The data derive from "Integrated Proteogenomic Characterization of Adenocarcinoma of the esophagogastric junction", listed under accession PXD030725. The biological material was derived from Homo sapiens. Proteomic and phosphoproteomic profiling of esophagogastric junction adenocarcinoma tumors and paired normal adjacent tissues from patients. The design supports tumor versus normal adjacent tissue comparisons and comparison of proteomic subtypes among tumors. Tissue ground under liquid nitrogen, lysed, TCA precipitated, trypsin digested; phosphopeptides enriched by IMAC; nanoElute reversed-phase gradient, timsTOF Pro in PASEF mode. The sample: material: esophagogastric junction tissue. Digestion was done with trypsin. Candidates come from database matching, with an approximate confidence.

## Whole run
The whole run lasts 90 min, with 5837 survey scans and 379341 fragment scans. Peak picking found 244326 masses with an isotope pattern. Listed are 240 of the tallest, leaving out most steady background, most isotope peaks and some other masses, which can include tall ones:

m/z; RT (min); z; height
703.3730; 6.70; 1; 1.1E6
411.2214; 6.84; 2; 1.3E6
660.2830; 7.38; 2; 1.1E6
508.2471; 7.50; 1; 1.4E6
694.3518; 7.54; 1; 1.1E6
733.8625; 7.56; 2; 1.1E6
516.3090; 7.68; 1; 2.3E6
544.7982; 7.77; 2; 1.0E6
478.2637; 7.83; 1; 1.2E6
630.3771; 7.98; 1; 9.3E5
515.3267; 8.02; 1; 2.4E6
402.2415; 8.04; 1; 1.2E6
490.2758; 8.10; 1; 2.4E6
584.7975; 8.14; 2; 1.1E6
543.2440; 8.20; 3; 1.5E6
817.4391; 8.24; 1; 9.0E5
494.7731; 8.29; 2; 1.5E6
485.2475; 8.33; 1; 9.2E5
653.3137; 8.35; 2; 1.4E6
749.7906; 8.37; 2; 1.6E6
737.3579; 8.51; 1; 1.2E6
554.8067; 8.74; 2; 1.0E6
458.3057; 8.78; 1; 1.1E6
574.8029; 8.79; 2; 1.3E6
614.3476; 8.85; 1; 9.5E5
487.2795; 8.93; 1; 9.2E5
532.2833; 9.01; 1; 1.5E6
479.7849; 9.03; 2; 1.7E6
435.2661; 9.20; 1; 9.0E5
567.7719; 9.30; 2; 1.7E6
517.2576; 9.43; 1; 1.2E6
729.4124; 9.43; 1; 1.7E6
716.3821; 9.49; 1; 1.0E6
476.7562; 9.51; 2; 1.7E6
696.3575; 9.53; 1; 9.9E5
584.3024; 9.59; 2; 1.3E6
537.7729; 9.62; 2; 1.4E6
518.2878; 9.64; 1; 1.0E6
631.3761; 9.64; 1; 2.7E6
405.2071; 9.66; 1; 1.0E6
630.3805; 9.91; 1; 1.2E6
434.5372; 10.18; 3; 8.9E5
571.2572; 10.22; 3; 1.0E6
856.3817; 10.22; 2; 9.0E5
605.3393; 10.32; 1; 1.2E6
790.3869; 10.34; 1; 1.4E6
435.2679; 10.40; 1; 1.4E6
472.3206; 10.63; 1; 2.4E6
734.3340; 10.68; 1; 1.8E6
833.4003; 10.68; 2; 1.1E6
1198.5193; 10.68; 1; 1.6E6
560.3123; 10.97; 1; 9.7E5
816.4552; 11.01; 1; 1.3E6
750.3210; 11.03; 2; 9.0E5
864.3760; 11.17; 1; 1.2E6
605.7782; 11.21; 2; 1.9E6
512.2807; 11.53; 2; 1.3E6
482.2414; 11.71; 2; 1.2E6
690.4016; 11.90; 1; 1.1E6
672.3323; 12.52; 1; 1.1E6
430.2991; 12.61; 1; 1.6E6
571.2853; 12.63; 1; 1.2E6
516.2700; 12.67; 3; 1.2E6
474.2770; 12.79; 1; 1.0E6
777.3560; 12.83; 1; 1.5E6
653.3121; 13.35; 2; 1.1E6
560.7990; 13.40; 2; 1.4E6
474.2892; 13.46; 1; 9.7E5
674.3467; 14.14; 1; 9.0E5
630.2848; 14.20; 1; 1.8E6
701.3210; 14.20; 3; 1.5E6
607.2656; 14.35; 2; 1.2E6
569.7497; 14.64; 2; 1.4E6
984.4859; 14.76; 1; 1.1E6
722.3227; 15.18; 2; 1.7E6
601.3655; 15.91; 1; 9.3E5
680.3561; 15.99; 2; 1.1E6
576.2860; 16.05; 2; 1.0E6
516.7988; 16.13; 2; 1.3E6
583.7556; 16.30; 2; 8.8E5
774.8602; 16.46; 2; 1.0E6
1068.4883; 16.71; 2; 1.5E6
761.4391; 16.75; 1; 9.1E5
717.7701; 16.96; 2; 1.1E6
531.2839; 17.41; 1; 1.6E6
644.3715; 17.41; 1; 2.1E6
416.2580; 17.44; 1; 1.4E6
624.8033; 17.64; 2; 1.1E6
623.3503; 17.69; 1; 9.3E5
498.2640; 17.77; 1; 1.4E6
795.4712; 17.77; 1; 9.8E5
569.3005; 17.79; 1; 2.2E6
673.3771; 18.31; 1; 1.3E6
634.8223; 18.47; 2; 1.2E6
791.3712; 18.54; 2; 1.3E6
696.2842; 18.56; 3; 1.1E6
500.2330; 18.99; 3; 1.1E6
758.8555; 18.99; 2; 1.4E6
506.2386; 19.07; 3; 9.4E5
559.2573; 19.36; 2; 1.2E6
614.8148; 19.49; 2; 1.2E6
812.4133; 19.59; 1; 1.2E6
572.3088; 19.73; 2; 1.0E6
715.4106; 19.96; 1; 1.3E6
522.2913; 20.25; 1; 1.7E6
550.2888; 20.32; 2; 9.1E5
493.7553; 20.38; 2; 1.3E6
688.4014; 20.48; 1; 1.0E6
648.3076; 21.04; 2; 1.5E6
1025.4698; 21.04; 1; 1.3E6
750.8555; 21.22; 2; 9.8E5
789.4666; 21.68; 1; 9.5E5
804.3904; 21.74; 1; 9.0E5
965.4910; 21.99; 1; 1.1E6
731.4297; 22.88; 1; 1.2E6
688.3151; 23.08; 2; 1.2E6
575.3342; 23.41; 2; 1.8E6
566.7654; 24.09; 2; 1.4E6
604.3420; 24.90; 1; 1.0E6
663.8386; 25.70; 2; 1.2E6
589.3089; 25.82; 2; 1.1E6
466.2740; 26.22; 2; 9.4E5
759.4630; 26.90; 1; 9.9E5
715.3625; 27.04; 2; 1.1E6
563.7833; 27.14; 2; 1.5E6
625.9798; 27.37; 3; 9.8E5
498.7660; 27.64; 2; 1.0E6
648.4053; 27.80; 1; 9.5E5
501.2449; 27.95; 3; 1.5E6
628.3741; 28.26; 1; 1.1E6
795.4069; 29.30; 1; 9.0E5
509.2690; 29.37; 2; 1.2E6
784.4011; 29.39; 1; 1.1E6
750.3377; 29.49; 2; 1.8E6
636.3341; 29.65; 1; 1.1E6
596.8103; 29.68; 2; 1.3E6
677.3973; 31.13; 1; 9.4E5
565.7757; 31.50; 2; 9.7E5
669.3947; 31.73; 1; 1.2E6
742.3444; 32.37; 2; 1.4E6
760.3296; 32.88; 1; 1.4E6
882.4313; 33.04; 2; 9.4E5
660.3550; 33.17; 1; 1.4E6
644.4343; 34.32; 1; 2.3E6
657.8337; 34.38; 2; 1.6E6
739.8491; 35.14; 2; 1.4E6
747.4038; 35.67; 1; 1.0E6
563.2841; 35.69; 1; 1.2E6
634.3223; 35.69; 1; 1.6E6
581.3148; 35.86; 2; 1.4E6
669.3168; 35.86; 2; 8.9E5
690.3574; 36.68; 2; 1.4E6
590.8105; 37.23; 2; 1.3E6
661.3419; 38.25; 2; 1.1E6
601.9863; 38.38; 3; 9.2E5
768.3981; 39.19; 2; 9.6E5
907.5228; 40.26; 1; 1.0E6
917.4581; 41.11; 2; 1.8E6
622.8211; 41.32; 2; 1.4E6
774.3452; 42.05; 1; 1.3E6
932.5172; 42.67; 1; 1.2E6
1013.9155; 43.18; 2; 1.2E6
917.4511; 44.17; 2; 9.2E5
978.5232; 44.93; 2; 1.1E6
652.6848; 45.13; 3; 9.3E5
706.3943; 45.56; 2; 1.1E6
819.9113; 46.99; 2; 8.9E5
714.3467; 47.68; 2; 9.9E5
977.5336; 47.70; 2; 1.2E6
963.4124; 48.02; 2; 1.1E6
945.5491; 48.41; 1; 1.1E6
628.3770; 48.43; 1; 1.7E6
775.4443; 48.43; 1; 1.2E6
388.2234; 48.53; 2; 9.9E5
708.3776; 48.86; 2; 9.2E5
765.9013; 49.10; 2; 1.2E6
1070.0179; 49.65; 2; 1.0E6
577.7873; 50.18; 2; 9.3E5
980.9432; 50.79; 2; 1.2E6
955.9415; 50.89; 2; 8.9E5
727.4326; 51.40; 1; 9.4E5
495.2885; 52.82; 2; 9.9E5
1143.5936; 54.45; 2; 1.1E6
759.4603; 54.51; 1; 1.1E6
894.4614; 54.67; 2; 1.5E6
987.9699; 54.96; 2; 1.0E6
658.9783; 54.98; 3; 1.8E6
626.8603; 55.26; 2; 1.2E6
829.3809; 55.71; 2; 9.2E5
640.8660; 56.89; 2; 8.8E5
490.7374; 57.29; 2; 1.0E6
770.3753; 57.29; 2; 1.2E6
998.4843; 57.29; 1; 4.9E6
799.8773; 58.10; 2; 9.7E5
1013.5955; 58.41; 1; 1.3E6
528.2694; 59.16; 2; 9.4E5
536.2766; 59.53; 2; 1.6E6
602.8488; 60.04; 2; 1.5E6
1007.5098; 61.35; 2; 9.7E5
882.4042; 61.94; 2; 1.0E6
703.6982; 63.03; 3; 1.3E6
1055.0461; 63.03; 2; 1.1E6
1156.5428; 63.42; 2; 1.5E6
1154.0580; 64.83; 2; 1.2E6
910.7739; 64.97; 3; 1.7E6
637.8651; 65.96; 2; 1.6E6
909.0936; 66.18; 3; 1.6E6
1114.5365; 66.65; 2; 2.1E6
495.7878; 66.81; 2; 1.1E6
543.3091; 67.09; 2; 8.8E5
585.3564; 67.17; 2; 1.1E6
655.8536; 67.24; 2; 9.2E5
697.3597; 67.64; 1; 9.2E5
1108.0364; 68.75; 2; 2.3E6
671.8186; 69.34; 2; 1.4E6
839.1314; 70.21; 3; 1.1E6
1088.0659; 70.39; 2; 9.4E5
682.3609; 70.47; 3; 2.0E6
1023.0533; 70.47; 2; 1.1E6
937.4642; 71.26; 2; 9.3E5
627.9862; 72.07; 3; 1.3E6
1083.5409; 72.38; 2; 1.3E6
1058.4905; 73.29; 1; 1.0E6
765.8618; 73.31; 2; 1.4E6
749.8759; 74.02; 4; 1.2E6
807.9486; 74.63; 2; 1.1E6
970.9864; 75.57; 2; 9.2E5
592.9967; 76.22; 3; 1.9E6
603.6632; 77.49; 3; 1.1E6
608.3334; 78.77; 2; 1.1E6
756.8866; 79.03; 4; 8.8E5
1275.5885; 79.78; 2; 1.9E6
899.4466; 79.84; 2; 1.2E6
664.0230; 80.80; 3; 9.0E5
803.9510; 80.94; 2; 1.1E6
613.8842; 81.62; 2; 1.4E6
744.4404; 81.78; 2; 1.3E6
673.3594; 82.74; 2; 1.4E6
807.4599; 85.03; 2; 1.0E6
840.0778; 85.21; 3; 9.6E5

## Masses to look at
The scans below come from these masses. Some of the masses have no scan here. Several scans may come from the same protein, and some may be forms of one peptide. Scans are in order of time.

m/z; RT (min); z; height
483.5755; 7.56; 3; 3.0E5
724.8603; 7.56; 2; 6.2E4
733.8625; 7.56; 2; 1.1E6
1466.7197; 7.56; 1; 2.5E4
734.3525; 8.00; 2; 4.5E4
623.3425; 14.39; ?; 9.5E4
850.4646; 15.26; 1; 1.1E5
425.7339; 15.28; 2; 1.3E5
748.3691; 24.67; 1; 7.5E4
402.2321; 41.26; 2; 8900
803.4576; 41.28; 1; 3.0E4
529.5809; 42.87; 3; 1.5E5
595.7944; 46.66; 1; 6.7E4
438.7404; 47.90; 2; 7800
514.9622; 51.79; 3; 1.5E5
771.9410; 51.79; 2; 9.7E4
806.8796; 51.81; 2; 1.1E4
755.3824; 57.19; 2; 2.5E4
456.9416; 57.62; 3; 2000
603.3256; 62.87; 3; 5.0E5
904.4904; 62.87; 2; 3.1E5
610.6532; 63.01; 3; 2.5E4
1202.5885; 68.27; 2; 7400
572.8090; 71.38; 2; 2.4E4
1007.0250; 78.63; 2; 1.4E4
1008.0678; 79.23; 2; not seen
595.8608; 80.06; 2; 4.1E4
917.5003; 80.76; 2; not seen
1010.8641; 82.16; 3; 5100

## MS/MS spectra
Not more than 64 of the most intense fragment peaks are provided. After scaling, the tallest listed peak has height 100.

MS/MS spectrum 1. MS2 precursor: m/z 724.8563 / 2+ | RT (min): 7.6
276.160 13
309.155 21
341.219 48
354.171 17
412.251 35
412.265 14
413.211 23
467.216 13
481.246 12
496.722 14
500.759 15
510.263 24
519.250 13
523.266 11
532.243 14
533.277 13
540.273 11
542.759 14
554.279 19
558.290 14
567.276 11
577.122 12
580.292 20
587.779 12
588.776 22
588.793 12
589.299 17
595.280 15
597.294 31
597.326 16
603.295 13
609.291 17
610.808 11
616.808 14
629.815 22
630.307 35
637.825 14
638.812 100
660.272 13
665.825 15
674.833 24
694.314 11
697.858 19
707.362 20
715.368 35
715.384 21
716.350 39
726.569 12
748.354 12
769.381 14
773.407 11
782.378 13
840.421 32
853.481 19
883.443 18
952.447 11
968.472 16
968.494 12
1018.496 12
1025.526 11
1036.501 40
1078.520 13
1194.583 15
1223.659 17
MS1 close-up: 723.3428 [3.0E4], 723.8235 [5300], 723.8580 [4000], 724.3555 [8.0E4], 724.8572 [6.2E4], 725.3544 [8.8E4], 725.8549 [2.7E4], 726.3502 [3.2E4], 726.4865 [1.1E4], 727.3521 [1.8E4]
Peptide: TAT(-h2o)PQQAQEVHEK
Certainty: very likely
Alternative assignments: n/a
Assignments:
y2 276.16
internal-T(-h2o)PQ 309.16
y3 413.21
b5 481.25
y10-NH3(2+) 588.79
y10-NH3(2+) iso1 589.30
y10(2+) 597.29
b6 609.29
y11-H2O(2+) 629.82
y11-NH3(2+) 630.31
y11(2+) 638.81
y12-NH3(2+) 665.83
precursor-NH3(2+) 716.35
y6 769.38
y7 840.42
y8 968.47
b10-H2O 1018.50
b10 1036.50
y9-H2O 1078.52

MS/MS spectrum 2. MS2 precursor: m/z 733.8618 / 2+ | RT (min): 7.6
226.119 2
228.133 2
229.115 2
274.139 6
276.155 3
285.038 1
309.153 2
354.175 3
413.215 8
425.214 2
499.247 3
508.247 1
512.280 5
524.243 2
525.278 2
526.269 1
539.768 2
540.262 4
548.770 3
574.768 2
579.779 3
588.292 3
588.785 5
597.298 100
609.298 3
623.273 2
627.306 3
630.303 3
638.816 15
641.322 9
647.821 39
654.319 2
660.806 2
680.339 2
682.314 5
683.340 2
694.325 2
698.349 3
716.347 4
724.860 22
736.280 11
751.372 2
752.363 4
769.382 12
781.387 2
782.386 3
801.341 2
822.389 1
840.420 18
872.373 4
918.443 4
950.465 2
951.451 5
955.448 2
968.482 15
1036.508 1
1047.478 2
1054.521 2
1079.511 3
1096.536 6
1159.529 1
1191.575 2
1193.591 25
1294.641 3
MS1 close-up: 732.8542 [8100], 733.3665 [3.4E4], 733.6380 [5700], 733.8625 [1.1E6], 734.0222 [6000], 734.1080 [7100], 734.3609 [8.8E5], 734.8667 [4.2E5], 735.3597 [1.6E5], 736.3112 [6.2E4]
Compared with scan 1, the neutral mass is about 18.01 Da heavier. Recurring here: that scan's y2, y3, y6, y7, y8 and y10(2+). Moved by the same mass, divided by the ion's charge: that scan's b5 to 499.25, b6 to 627.31, b10 to 1054.52, y11(2+) to 647.82.
Peptide: TATPQQAQEVHEK
Certainty: near certain
Alternative assignments: n/a
Assignments:
internal-PQ 226.12
b3 274.14
y2 276.16
internal-PQQ 354.18
y3 413.22
internal-PQQA 425.21
b5 499.25
y4 512.28
y9-H2O(2+) 539.77
y9-NH3(2+) 540.26
y9(2+) 548.77
y10-H2O(2+) 588.29
y10-NH3(2+) 588.79
y10(2+) 597.30
b6-H2O 609.30
b6 627.31
y11-H2O(2+) 638.82
y5 641.32
y11(2+) 647.82
b12(2+) 660.81
b7-H2O 680.34
internal-PQQAQE 682.31
y12(2+) 683.34
b7 698.35
precursor-H2O(2+) 724.86
y6-H2O 751.37
y6-NH3 752.36
y6 769.38
y7 840.42
y8-H2O 950.47
y8-NH3 951.45
b9 955.45
y8 968.48
b10-H2O 1036.51
b10 1054.52
y9-NH3 1079.51
y9 1096.54
b11 1191.58
y10 1193.59
y11 1294.64

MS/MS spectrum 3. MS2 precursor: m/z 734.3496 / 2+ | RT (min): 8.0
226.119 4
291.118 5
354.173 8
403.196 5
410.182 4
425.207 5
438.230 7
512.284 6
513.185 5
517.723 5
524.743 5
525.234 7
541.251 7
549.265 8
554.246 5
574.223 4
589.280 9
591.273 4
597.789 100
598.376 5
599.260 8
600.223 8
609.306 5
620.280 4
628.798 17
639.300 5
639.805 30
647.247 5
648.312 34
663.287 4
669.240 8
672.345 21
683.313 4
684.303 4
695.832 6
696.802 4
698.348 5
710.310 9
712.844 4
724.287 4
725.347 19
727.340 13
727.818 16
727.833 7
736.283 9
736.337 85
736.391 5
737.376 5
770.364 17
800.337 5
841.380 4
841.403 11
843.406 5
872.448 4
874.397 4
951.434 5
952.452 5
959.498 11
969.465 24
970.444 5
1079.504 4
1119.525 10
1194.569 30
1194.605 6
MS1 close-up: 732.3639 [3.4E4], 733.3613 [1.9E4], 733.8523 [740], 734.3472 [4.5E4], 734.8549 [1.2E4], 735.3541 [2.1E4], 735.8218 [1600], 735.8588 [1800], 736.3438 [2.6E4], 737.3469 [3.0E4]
Compared with scan 2, this peptide measures about 0.98 Da heavier. The peaks in common include scan 2's b7 and y4. Shifted by that mass, divided by the ion's charge: that scan's y6 to 770.36, y7 to 841.40, y8 to 969.47, y9(2+) to 549.27, y10 to 1194.57.
Peptide: TATPQQAQ(deam)EVHEK
Certainty: very likely
Alternative assignments: n/a
Assignments:
internal-PQ 226.12
y4 512.28
y9(2+) 549.27
y10-NH3(2+) 589.28
y10(2+) 597.79
b6-H2O 609.31
y11-H2O(2+) 639.30
y11-NH3(2+) 639.81
y11(2+) 648.31
b7 698.35
precursor-H2O(2+) 725.35
y6 770.36
y7 841.40
y8-H2O 951.43
y8 969.47
y9-H2O 1079.50
y10 1194.57

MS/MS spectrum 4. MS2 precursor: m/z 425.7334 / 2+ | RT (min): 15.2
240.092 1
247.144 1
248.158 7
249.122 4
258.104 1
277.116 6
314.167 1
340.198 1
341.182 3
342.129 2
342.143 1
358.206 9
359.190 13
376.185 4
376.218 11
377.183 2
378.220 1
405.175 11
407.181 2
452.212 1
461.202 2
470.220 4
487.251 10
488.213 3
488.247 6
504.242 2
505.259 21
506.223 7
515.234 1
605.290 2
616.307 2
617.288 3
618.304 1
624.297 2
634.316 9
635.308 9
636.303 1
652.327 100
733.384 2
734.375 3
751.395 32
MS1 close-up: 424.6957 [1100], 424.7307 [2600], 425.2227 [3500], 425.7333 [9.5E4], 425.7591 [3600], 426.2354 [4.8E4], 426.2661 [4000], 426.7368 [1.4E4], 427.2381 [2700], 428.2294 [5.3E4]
Peptide: VVFEQTK
Certainty: near certain
Alternative assignments: n/a
Assignments:
internal-VF 247.14
y2 248.16
internal-FE-CO 249.12
internal-FE 277.12
y3-H2O 358.21
y3-NH3 359.19
internal-VFE 376.19
y3 376.22
internal-FEQ 405.18
y4-H2O 487.25
internal-VFEQ 504.24
y4 505.26
internal-FEQT 506.22
y5-H2O 634.32
y5 652.33
y6-H2O 733.38
y6-NH3 734.38
y6 751.40

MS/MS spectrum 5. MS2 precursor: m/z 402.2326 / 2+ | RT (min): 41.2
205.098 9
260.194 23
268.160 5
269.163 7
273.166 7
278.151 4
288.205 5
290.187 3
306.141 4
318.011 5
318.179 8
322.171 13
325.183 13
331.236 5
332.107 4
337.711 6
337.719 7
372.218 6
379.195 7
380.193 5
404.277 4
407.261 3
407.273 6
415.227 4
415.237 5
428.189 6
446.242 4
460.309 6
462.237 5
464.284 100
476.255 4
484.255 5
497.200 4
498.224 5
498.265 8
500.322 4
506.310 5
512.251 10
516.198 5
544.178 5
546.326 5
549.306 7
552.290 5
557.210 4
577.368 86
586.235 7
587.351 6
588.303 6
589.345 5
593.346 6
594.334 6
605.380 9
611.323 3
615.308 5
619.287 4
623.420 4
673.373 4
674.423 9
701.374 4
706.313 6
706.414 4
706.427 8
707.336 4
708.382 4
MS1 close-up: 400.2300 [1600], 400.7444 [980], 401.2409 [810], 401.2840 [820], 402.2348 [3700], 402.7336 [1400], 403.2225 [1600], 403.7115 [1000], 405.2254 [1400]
Peptide: EPLGFIK
Certainty: very likely
Alternative assignments: n/a
Assignments:
y2 260.19
internal-LGF 318.18
b3-H2O 322.17
y6(2+) 337.72
b4-H2O 379.20
y3 407.26
y4 464.28
y5 577.37
y6 674.42

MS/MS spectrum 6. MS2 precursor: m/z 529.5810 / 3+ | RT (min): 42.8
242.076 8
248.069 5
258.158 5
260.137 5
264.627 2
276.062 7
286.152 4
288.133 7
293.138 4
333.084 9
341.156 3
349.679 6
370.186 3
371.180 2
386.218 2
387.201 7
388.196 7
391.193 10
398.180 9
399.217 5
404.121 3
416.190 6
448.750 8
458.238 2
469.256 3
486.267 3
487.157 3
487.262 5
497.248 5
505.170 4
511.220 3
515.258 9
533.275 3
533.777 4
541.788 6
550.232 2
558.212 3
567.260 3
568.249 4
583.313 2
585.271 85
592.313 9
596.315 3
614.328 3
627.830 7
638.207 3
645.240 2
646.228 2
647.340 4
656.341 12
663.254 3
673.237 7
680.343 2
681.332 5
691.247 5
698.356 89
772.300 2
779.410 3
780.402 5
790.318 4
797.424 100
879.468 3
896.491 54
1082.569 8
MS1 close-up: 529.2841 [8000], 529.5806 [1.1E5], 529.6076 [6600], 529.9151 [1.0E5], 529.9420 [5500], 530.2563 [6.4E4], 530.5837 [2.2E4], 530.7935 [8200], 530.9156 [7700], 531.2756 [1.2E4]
Peptide: DC(cam)GATWVVLGHSER
Certainty: near certain
Alternative assignments: n/a
Assignments:
a2 248.07
internal-TW-CO 260.14
y4(2+) 264.63
b2 276.06
y2-H2O 286.15
internal-TW 288.13
y5(2+) 293.14
b3 333.08
y6(2+) 349.68
internal-TWV 387.20
y3 391.19
y7(2+) 399.22
b4 404.12
internal-GATW 416.19
y8(2+) 448.75
internal-ATWV 458.24
internal-TWVV 486.27
b5-H2O 487.16
b5 505.17
y4-NH3 511.22
y9-NH3(2+) 533.28
y9-NH3(2+) iso1 533.78
y9(2+) 541.79
y5-H2O 567.26
y5-NH3 568.25
y10-H2O(2+) 583.31
y5 585.27
y10(2+) 592.31
y11(2+) 627.83
y12-H2O(2+) 647.34
y12(2+) 656.34
a6 663.25
b6-H2O 673.24
y6-H2O 680.34
y6-NH3 681.33
b6 691.25
y6 698.36
b7-H2O 772.30
y7-H2O 779.41
y7-NH3 780.40
b7 790.32
y7 797.42
y8-NH3 879.47
y8 896.49
y9 1082.57

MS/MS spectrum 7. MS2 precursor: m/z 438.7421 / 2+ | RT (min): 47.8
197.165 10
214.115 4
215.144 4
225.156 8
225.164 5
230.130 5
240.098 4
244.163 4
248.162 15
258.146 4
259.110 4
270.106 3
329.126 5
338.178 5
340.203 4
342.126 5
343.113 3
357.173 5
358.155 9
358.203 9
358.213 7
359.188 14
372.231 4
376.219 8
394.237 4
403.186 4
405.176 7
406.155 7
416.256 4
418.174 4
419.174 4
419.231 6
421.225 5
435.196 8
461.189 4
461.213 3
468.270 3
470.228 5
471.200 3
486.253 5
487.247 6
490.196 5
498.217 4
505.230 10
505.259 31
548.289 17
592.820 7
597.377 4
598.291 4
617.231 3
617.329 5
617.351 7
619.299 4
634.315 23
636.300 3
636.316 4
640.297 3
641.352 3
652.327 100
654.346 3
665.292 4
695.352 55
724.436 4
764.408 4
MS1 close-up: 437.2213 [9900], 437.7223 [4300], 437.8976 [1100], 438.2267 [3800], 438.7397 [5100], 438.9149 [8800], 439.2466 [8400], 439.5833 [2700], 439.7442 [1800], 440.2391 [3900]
Compared with scan 4, the neutral mass is about 26.02 Da heavier. Recurring here: scan 4's y2, y3, y4 and y5.
Peptide: (+26)-VVFEQTK
Certainty: very likely
Alternative assignments: n/a
Assignments:
a2 197.17
b2 225.16
y2 248.16
y3-H2O 358.21
y3-NH3 359.19
b3 372.23
y3 376.22
internal-FEQ 405.18
y4-H2O 487.25
y4 505.26
y5-H2O 634.32
y5 652.33

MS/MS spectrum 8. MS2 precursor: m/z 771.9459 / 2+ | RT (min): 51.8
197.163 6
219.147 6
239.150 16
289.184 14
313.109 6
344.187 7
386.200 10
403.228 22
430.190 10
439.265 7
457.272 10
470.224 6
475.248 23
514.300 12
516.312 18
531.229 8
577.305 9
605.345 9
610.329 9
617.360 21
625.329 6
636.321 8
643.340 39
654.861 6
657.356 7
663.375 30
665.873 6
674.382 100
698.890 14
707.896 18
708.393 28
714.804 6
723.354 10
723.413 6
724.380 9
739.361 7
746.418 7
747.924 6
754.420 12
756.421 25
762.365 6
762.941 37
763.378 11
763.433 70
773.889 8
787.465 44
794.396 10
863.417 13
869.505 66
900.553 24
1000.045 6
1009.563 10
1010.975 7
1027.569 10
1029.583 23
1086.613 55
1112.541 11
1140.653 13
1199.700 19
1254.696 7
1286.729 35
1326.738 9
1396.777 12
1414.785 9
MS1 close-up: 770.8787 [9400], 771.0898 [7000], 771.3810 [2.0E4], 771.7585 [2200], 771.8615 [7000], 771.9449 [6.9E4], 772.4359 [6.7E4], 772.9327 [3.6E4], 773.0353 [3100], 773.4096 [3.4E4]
Peptide: KQSLGELIGTLNAAK
Certainty: near certain
Alternative assignments: n/a
Assignments:
b2-H2O 239.15
y3 289.18
b3 344.19
y4-NH3 386.20
y4 403.23
b4-H2O 439.27
b4 457.27
b5 514.30
y5 516.31
y6 617.36
b6-H2O 625.33
b6 643.34
b13-NH3(2+) 654.86
y7-NH3 657.36
b13(2+) 663.38
y7 674.38
b14(2+) 698.89
y14(2+) 707.90
y14(2+) iso1 708.39
b7 756.42
precursor-H2O(2+) 762.94
precursor-NH3(2+) 763.43
y8 787.47
b8 869.51
y9 900.55
b10-H2O 1009.56
b10 1027.57
y10 1029.58
y11 1086.61
b11 1140.65
y12 1199.70
b12 1254.70
y13 1286.73
b14 1396.78
y14 1414.79

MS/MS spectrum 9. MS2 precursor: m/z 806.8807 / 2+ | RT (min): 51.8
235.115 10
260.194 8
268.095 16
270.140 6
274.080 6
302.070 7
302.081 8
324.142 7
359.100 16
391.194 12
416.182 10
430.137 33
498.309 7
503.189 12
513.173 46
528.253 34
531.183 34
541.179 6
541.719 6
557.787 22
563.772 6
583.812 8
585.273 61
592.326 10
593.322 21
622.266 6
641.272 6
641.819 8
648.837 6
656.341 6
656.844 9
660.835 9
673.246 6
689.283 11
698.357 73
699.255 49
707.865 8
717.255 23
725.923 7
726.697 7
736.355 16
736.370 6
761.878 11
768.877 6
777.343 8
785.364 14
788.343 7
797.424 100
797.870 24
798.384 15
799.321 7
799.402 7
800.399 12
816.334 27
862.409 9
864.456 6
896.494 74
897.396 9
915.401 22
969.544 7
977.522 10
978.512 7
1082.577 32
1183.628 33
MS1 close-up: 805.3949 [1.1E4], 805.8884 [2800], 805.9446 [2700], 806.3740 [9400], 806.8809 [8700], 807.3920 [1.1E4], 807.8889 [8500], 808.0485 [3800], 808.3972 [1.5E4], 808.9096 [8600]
Against scan 6, the neutral mass is about 26.03 Da heavier. Recurring here: scan 6's y3, y5, y6, y7, y8, y9 and y12(2+). Moved by the same mass: scan 6's b2 to 302.08, b3 to 359.10, b4 to 430.14, b5 to 531.18, b7 to 816.33.
Peptide: (+26)-DC(cam)GATWVVLGHSER
Certainty: very likely
Alternative assignments: n/a
Assignments:
b2 302.08
b3 359.10
y3 391.19
b4 430.14
internal-WVVL 498.31
a5 503.19
b5-H2O 513.17
y4 528.25
b5 531.18
y5 585.27
y12(2+) 656.34
y12(2+) iso1 656.84
y6 698.36
b6-H2O 699.26
b6 717.26
y13(2+) 736.36
a7 788.34
y7 797.42
precursor-H2O(2+) 797.87
b7 816.33
y8 896.49
b8-H2O 897.40
b8 915.40
y9 1082.58
y10 1183.63

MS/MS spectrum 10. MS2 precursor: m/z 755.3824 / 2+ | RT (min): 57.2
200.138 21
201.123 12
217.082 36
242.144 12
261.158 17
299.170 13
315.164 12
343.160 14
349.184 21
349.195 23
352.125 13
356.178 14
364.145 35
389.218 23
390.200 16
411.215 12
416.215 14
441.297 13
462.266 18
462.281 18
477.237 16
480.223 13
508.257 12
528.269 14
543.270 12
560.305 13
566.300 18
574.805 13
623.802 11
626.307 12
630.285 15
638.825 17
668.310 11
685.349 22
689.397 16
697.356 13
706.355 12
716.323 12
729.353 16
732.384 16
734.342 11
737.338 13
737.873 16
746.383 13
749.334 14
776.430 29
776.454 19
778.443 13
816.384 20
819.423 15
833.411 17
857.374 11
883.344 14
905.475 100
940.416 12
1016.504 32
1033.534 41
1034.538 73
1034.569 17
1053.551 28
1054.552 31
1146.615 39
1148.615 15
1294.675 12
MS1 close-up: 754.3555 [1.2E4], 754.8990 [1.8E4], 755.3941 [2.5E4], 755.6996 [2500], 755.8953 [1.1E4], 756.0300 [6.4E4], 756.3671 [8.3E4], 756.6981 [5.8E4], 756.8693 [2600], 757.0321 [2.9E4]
Peptide: SEFLQESNLIMAK
Certainty: near certain
Alternative assignments: n/a
Assignments:
y2-H2O 200.14
y2-NH3 201.12
b2 217.08
internal-SNL 315.16
y3 349.20
b3 364.15
internal-FLQ 389.22
internal-EFL 390.20
y4 462.28
b4 477.24
y9-H2O(2+) 508.26
y11-NH3(2+) 638.83
y6 689.40
b6-H2O 716.32
b6 734.34
precursor-H2O(2+) 746.38
y7 776.43
y8 905.48
y9-NH3 1016.50
y9 1033.53
y10 1146.62

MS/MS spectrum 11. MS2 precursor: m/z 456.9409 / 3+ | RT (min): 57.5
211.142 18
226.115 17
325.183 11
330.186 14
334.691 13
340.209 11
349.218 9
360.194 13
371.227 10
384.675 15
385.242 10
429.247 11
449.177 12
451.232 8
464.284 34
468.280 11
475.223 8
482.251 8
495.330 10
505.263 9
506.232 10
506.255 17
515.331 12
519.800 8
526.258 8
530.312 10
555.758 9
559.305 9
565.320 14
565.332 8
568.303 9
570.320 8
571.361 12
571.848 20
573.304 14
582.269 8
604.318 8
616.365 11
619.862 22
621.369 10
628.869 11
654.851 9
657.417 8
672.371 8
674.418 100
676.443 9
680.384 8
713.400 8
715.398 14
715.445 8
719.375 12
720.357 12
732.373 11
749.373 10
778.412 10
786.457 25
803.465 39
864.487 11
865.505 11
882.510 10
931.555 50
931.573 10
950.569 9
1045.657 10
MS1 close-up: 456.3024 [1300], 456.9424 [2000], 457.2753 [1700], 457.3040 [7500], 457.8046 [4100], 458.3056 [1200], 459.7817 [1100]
Peptide: LNPLKEPLGFIK
Certainty: near certain
Alternative assignments: n/a
Assignments:
b3 325.18
internal-LKE 371.23
y4 464.28
internal-PLKE 468.28
internal-PLKEP 565.33
y10(2+) 571.36
y11-NH3(2+) 619.86
y6 674.42
y7 803.47
y8 931.56

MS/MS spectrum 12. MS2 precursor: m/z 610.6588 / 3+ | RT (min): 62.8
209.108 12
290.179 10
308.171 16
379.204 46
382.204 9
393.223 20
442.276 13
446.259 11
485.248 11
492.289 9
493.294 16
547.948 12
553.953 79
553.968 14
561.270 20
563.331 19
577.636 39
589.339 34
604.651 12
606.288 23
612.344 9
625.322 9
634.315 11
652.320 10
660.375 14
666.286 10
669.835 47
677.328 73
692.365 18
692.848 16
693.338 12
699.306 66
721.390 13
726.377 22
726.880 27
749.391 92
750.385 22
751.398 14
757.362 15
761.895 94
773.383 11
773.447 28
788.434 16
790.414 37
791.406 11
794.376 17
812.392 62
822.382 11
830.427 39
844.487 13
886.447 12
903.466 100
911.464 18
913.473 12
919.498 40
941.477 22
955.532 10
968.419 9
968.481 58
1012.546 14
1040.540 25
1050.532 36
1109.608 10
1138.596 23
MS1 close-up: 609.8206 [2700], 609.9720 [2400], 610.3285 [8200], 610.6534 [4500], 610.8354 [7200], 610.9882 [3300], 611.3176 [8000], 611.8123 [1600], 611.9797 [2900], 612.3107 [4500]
Peptide: no peptide assigned

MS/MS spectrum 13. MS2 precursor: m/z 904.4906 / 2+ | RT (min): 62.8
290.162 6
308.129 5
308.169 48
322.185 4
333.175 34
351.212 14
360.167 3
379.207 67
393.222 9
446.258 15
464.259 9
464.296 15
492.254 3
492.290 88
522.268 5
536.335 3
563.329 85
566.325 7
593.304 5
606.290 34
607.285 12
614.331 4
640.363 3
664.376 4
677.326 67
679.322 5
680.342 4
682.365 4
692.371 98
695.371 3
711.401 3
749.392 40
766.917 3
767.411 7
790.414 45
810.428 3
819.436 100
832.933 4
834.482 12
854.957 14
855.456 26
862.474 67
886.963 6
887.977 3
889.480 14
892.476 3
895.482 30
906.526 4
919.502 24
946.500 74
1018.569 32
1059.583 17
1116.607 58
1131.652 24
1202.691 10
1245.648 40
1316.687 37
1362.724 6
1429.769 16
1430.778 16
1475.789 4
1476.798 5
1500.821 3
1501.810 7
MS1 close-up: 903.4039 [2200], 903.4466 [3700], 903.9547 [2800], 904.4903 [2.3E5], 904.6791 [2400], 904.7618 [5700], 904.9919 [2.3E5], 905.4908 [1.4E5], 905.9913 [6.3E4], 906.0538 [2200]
Peptide: VAHALAEGLGVIAC(cam)IGEK
Certainty: near certain
Alternative assignments: n/a
Assignments:
b3-H2O 290.16
b3 308.17
internal-HAL 322.19
y3 333.18
a4 351.21
b4 379.21
internal-AHAL 393.22
y4 446.26
a5 464.30
b5 492.29
b6 563.33
b12(2+) 566.33
y5 606.29
y12-H2O(2+) 614.33
a7 664.38
y6 677.33
b7 692.37
b8 749.39
b16(2+) 766.92
y7 790.41
y16-H2O(2+) 810.43
y16(2+) 819.44
a9 834.48
y17(2+) 854.96
y17(2+) iso1 855.46
b9 862.47
y8 889.48
precursor-H2O(2+) 895.48
b10 919.50
y9 946.50
b11 1018.57
y10 1059.58
y11 1116.61
b12 1131.65
b13 1202.69
y12 1245.65
y13 1316.69
b14 1362.72
y14 1429.77
y14 iso1 1430.78
b15 1475.79
b15 iso1 1476.80
y15 1500.82

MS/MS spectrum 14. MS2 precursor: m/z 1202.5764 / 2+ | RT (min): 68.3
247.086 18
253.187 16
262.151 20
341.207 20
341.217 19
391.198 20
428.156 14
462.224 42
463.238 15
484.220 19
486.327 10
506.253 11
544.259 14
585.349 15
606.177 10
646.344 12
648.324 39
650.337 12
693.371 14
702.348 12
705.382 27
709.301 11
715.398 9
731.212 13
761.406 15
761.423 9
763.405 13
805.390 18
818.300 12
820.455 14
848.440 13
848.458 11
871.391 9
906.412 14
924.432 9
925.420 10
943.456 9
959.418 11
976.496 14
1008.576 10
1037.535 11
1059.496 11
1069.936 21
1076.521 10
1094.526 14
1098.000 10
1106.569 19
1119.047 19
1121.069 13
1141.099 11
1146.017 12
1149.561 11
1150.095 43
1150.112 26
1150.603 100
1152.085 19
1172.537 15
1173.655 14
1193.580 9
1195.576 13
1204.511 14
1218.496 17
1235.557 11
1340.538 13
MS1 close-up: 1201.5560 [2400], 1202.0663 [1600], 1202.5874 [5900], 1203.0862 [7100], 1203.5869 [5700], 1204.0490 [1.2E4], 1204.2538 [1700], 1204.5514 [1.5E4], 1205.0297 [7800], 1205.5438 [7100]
Peptide: IVQLMQDDDC(cam)PLQSLSVAESR
Certainty: near certain
Alternative assignments: n/a
Assignments:
y2 262.15
b3 341.22
y3 391.20
y4 462.22
y5-NH3 544.26
b5 585.35
y6 648.32
y7 761.42
y8 848.44
b8 943.46
y9 976.50
y20(2+) 1146.02
precursor-H2O(2+) 1193.58
b10 1218.50

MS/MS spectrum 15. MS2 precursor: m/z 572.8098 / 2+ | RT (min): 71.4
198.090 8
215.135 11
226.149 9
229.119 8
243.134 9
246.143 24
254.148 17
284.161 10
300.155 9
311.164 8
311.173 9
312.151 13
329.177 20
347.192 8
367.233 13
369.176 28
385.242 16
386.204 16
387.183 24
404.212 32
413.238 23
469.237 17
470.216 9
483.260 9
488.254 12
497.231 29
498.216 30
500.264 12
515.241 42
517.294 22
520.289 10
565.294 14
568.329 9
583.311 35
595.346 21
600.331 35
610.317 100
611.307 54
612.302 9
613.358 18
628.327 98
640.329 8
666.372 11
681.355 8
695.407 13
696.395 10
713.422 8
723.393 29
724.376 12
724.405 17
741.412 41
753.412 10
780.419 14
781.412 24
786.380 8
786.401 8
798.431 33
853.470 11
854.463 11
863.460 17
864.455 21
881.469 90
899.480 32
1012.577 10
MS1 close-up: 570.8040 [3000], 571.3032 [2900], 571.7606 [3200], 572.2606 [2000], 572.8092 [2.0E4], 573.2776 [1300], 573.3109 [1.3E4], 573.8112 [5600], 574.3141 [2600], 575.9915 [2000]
Peptide: QSLGELIGTLN
Certainty: near certain
Alternative assignments: n/a
Assignments:
b2-H2O 198.09
y2-NH3 229.12
internal-EL 243.13
y2 246.14
internal-LGE 300.16
b3-H2O 311.17
b3-NH3 312.15
b3 329.18
y3 347.19
b4-NH3 369.18
internal-LIGT 385.24
b4 386.20
y4-NH3 387.18
y4 404.21
internal-LGEL 413.24
b5-H2O 497.23
b5-NH3 498.22
y5-NH3 500.26
b5 515.24
y5 517.29
a6 600.33
b6-H2O 610.32
b6-NH3 611.31
y6-NH3 613.36
b6 628.33
b7-H2O 723.39
b7-NH3 724.38
b7 741.41
b8-H2O 780.42
b8-NH3 781.41
b8 798.43
b9-H2O 881.47
b9 899.48
b10 1012.58

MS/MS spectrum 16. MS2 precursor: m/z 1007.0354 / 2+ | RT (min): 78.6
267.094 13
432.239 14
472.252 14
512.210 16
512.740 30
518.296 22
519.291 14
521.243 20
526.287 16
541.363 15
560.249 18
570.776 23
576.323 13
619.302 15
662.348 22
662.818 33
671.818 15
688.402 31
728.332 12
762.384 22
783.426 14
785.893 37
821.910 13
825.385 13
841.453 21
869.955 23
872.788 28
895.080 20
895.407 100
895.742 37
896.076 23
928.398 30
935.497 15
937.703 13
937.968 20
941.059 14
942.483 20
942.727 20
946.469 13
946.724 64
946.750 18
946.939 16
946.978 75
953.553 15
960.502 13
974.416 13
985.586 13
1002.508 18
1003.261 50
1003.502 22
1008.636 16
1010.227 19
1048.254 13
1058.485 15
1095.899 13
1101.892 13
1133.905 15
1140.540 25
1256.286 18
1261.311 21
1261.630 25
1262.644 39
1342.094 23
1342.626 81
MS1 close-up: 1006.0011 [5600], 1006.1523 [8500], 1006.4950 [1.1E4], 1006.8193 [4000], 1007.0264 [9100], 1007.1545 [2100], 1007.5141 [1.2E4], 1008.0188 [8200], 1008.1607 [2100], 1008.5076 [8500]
Peptide: GYLALGLTYSLQATDASLR
Certainty: toss-up
Alternative assignments: LLEAQIATGGVIDPVHSHR - long shot
More than one peptide fits the precursor and some of the fragments.
Assignments (first sequence):
b5 518.30
y6 662.35
b7 688.40

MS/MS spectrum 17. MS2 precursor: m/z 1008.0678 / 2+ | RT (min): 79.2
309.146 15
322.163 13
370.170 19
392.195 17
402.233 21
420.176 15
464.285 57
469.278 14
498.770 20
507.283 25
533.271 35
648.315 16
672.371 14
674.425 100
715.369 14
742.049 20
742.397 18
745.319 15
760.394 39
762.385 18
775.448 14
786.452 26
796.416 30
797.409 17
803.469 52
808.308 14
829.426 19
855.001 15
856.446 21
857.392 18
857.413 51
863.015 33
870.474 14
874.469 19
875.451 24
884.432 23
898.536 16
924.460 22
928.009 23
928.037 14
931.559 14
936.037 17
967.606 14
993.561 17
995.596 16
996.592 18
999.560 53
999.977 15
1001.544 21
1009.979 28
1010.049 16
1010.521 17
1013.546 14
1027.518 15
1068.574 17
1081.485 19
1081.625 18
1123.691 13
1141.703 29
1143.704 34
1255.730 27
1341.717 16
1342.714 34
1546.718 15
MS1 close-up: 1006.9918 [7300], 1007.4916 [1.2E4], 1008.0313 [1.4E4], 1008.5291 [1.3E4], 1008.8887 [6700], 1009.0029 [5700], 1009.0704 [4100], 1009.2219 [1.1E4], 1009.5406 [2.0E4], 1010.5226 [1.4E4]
Compared with scan 11, this peptide measures about 646.32 Da heavier. The peaks in common include that scan's y4, y6, y7 and y8.
Peptide: SGFQINLNPLKEPLGFIK
Certainty: very likely
Alternative assignments: n/a
Assignments:
y4 464.29
internal-QINL 469.28
b5 533.27
y6 674.43
b7-H2O 742.40
b7 760.39
y7-NH3 786.45
b15-NH3(2+) 796.42
y7 803.47
b8-H2O 856.45
b8-NH3 857.41
y8 931.56
y16(2+) 936.04
precursor-NH3(2+) 999.56
y10-H2O 1123.69
y10 1141.70
y11 1255.73
b12 1341.72

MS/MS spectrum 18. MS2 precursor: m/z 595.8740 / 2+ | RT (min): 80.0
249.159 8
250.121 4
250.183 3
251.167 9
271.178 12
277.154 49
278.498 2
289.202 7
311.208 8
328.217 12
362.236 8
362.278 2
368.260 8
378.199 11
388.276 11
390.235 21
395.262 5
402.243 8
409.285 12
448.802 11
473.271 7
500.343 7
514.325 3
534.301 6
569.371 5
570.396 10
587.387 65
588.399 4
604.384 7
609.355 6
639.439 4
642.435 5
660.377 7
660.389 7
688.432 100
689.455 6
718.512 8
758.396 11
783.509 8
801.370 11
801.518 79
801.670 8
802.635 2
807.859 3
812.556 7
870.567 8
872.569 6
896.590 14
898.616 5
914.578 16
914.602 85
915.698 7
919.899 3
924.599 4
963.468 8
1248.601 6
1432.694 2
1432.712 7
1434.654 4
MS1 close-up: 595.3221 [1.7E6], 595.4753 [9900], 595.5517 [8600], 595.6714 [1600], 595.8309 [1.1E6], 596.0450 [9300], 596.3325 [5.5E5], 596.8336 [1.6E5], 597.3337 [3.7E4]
Peptide: YLLLTSIVLR
Certainty: very likely
Alternative assignments: n/a
Assignments:
a2 249.16
y2-NH3 271.18
b2 277.15
b3 390.24
y8-H2O(2+) 448.80
y5-H2O 569.37
y5 587.39
y6 688.43
y7-H2O 783.51
y7 801.52
y8-H2O 896.59
y8 914.60

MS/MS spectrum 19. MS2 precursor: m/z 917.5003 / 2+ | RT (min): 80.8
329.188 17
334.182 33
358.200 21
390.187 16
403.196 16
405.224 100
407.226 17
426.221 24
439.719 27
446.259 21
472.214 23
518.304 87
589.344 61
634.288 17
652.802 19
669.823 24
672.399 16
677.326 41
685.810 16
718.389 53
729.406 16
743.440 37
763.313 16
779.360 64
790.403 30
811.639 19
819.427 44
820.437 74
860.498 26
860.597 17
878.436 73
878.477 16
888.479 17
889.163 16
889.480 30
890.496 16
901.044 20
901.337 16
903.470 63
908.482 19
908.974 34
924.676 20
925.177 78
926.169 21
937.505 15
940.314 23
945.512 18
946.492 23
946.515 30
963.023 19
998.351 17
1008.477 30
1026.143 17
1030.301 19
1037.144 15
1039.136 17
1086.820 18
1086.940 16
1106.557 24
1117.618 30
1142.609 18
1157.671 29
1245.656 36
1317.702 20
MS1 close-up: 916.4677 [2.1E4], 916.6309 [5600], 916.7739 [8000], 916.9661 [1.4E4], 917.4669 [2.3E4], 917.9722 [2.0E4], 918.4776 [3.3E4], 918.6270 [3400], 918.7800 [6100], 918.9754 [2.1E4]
Against scan 13, this peptide measures about 26.02 Da heavier. The peaks in common include scan 13's y4, y6, y7, y8, y9, y12 and y16(2+). Shifted by that mass: that scan's b3 to 334.18, b4 to 405.22, b5 to 518.30, b6 to 589.34, b7 to 718.39.
Peptide: (+26)-VAHALAEGLGVIAC(cam)IGEK
Certainty: likely
Alternative assignments: n/a
Assignments:
b3 334.18
b4 405.22
y4 446.26
b5 518.30
b6 589.34
y6 677.33
b7 718.39
y7 790.40
y16(2+) 819.43
a9 860.50
b9 888.48
y8 889.48
precursor-H2O(2+) 908.48
precursor-NH3(2+) 908.97
b10 945.51
y9 946.49
b12 1157.67
y12 1245.66

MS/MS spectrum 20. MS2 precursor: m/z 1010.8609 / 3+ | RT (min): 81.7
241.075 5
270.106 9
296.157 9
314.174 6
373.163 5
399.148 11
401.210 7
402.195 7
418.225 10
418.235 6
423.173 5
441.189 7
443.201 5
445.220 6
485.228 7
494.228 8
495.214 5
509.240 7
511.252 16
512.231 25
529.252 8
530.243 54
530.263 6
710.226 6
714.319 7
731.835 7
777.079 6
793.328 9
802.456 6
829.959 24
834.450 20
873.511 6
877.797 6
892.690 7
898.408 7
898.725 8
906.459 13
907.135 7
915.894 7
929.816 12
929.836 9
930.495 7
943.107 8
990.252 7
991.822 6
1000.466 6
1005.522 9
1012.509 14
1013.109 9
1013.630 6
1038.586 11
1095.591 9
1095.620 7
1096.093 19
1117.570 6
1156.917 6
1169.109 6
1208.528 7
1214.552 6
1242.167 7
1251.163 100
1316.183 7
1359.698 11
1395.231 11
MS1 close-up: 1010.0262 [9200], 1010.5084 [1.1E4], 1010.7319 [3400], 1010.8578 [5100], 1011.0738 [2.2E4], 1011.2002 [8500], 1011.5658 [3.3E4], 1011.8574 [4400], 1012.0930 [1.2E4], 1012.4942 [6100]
Peptide: ELASQPDVDGFLVGGASLKPEFVDIINAK selected as M+1
Certainty: toss-up
Alternative assignments: n/a
Assignments:
b3-H2O 296.16
b3 314.17
b4 401.21
b5-H2O 511.25
b5-NH3 512.23
b5 529.25
y16(2+) 829.96
y27(3+) 929.82
y21(2+) 1095.59
y21(2+) iso1 1096.09
y24-H2O(2+) 1242.17
y24(2+) 1251.16

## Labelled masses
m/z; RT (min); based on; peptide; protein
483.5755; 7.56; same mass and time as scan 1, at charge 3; TAT(-h2o)PQQAQEVHEK; TPI1
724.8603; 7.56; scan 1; TAT(-h2o)PQQAQEVHEK; TPI1
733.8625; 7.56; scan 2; TATPQQAQEVHEK; TPI1
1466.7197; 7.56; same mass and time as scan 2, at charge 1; TATPQQAQEVHEK; TPI1
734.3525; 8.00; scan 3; TATPQQAQ(deam)EVHEK; TPI1
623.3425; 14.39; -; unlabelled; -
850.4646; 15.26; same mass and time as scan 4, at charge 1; VVFEQTK; TPI1
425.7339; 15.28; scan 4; VVFEQTK; TPI1
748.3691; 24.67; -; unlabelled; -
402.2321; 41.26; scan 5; EPLGFIK; SYPL1 (or a close relative)
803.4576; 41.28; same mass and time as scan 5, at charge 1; EPLGFIK; SYPL1 (or a close relative)
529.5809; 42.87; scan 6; DC(cam)GATWVVLGHSER; TPI1
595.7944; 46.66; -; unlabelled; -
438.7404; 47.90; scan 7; (+26)-VVFEQTK; TPI1
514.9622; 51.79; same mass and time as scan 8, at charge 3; KQSLGELIGTLNAAK; TPI1
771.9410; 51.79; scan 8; KQSLGELIGTLNAAK; TPI1
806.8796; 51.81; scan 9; (+26)-DC(cam)GATWVVLGHSER; TPI1
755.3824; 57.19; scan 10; SEFLQESNLIMAK; TTC7B
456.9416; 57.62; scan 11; LNPLKEPLGFIK; SYPL1
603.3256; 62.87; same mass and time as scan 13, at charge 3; VAHALAEGLGVIAC(cam)IGEK; TPI1
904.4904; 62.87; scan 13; VAHALAEGLGVIAC(cam)IGEK; TPI1
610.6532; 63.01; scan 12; unlabelled; -
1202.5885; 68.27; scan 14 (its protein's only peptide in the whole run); IVQLMQDDDC(cam)PLQSLSVAESR; CARMIL2 (rests on one peptide)
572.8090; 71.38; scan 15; QSLGELIGTLN; TPI1
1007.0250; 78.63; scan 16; GYLALGLTYSLQATDASLR (uncertain); TTC7B, if the peptide is right
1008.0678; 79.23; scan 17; SGFQINLNPLKEPLGFIK; SYPL1
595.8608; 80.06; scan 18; YLLLTSIVLR; TMEM168
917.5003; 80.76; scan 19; (+26)-VAHALAEGLGVIAC(cam)IGEK (uncertain); TPI1, if the peptide is right
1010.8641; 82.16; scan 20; ELASQPDVDGFLVGGASLKPEFVDIINAK selected as M+1 (uncertain); TPI1, if the peptide is right

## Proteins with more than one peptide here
- Scans 1, 2, 3, 4, 6, 7, 8, 9, 13 and 15: 6 peptides of Triosephosphate isomerase (TPI1, P60174). These scans cover residues 19-33, 86-99, 114-131, 143-149 and 176-188 of its 249 residues. Scans 19 and 20 may belong here too.
- Scans 5, 11 and 17: 3 peptides of Synaptophysin-like protein 1 (SYPL1, Q16563). These scans cover residues 20-37 of its 259 residues. 1 of the peptides could also come from a close relative.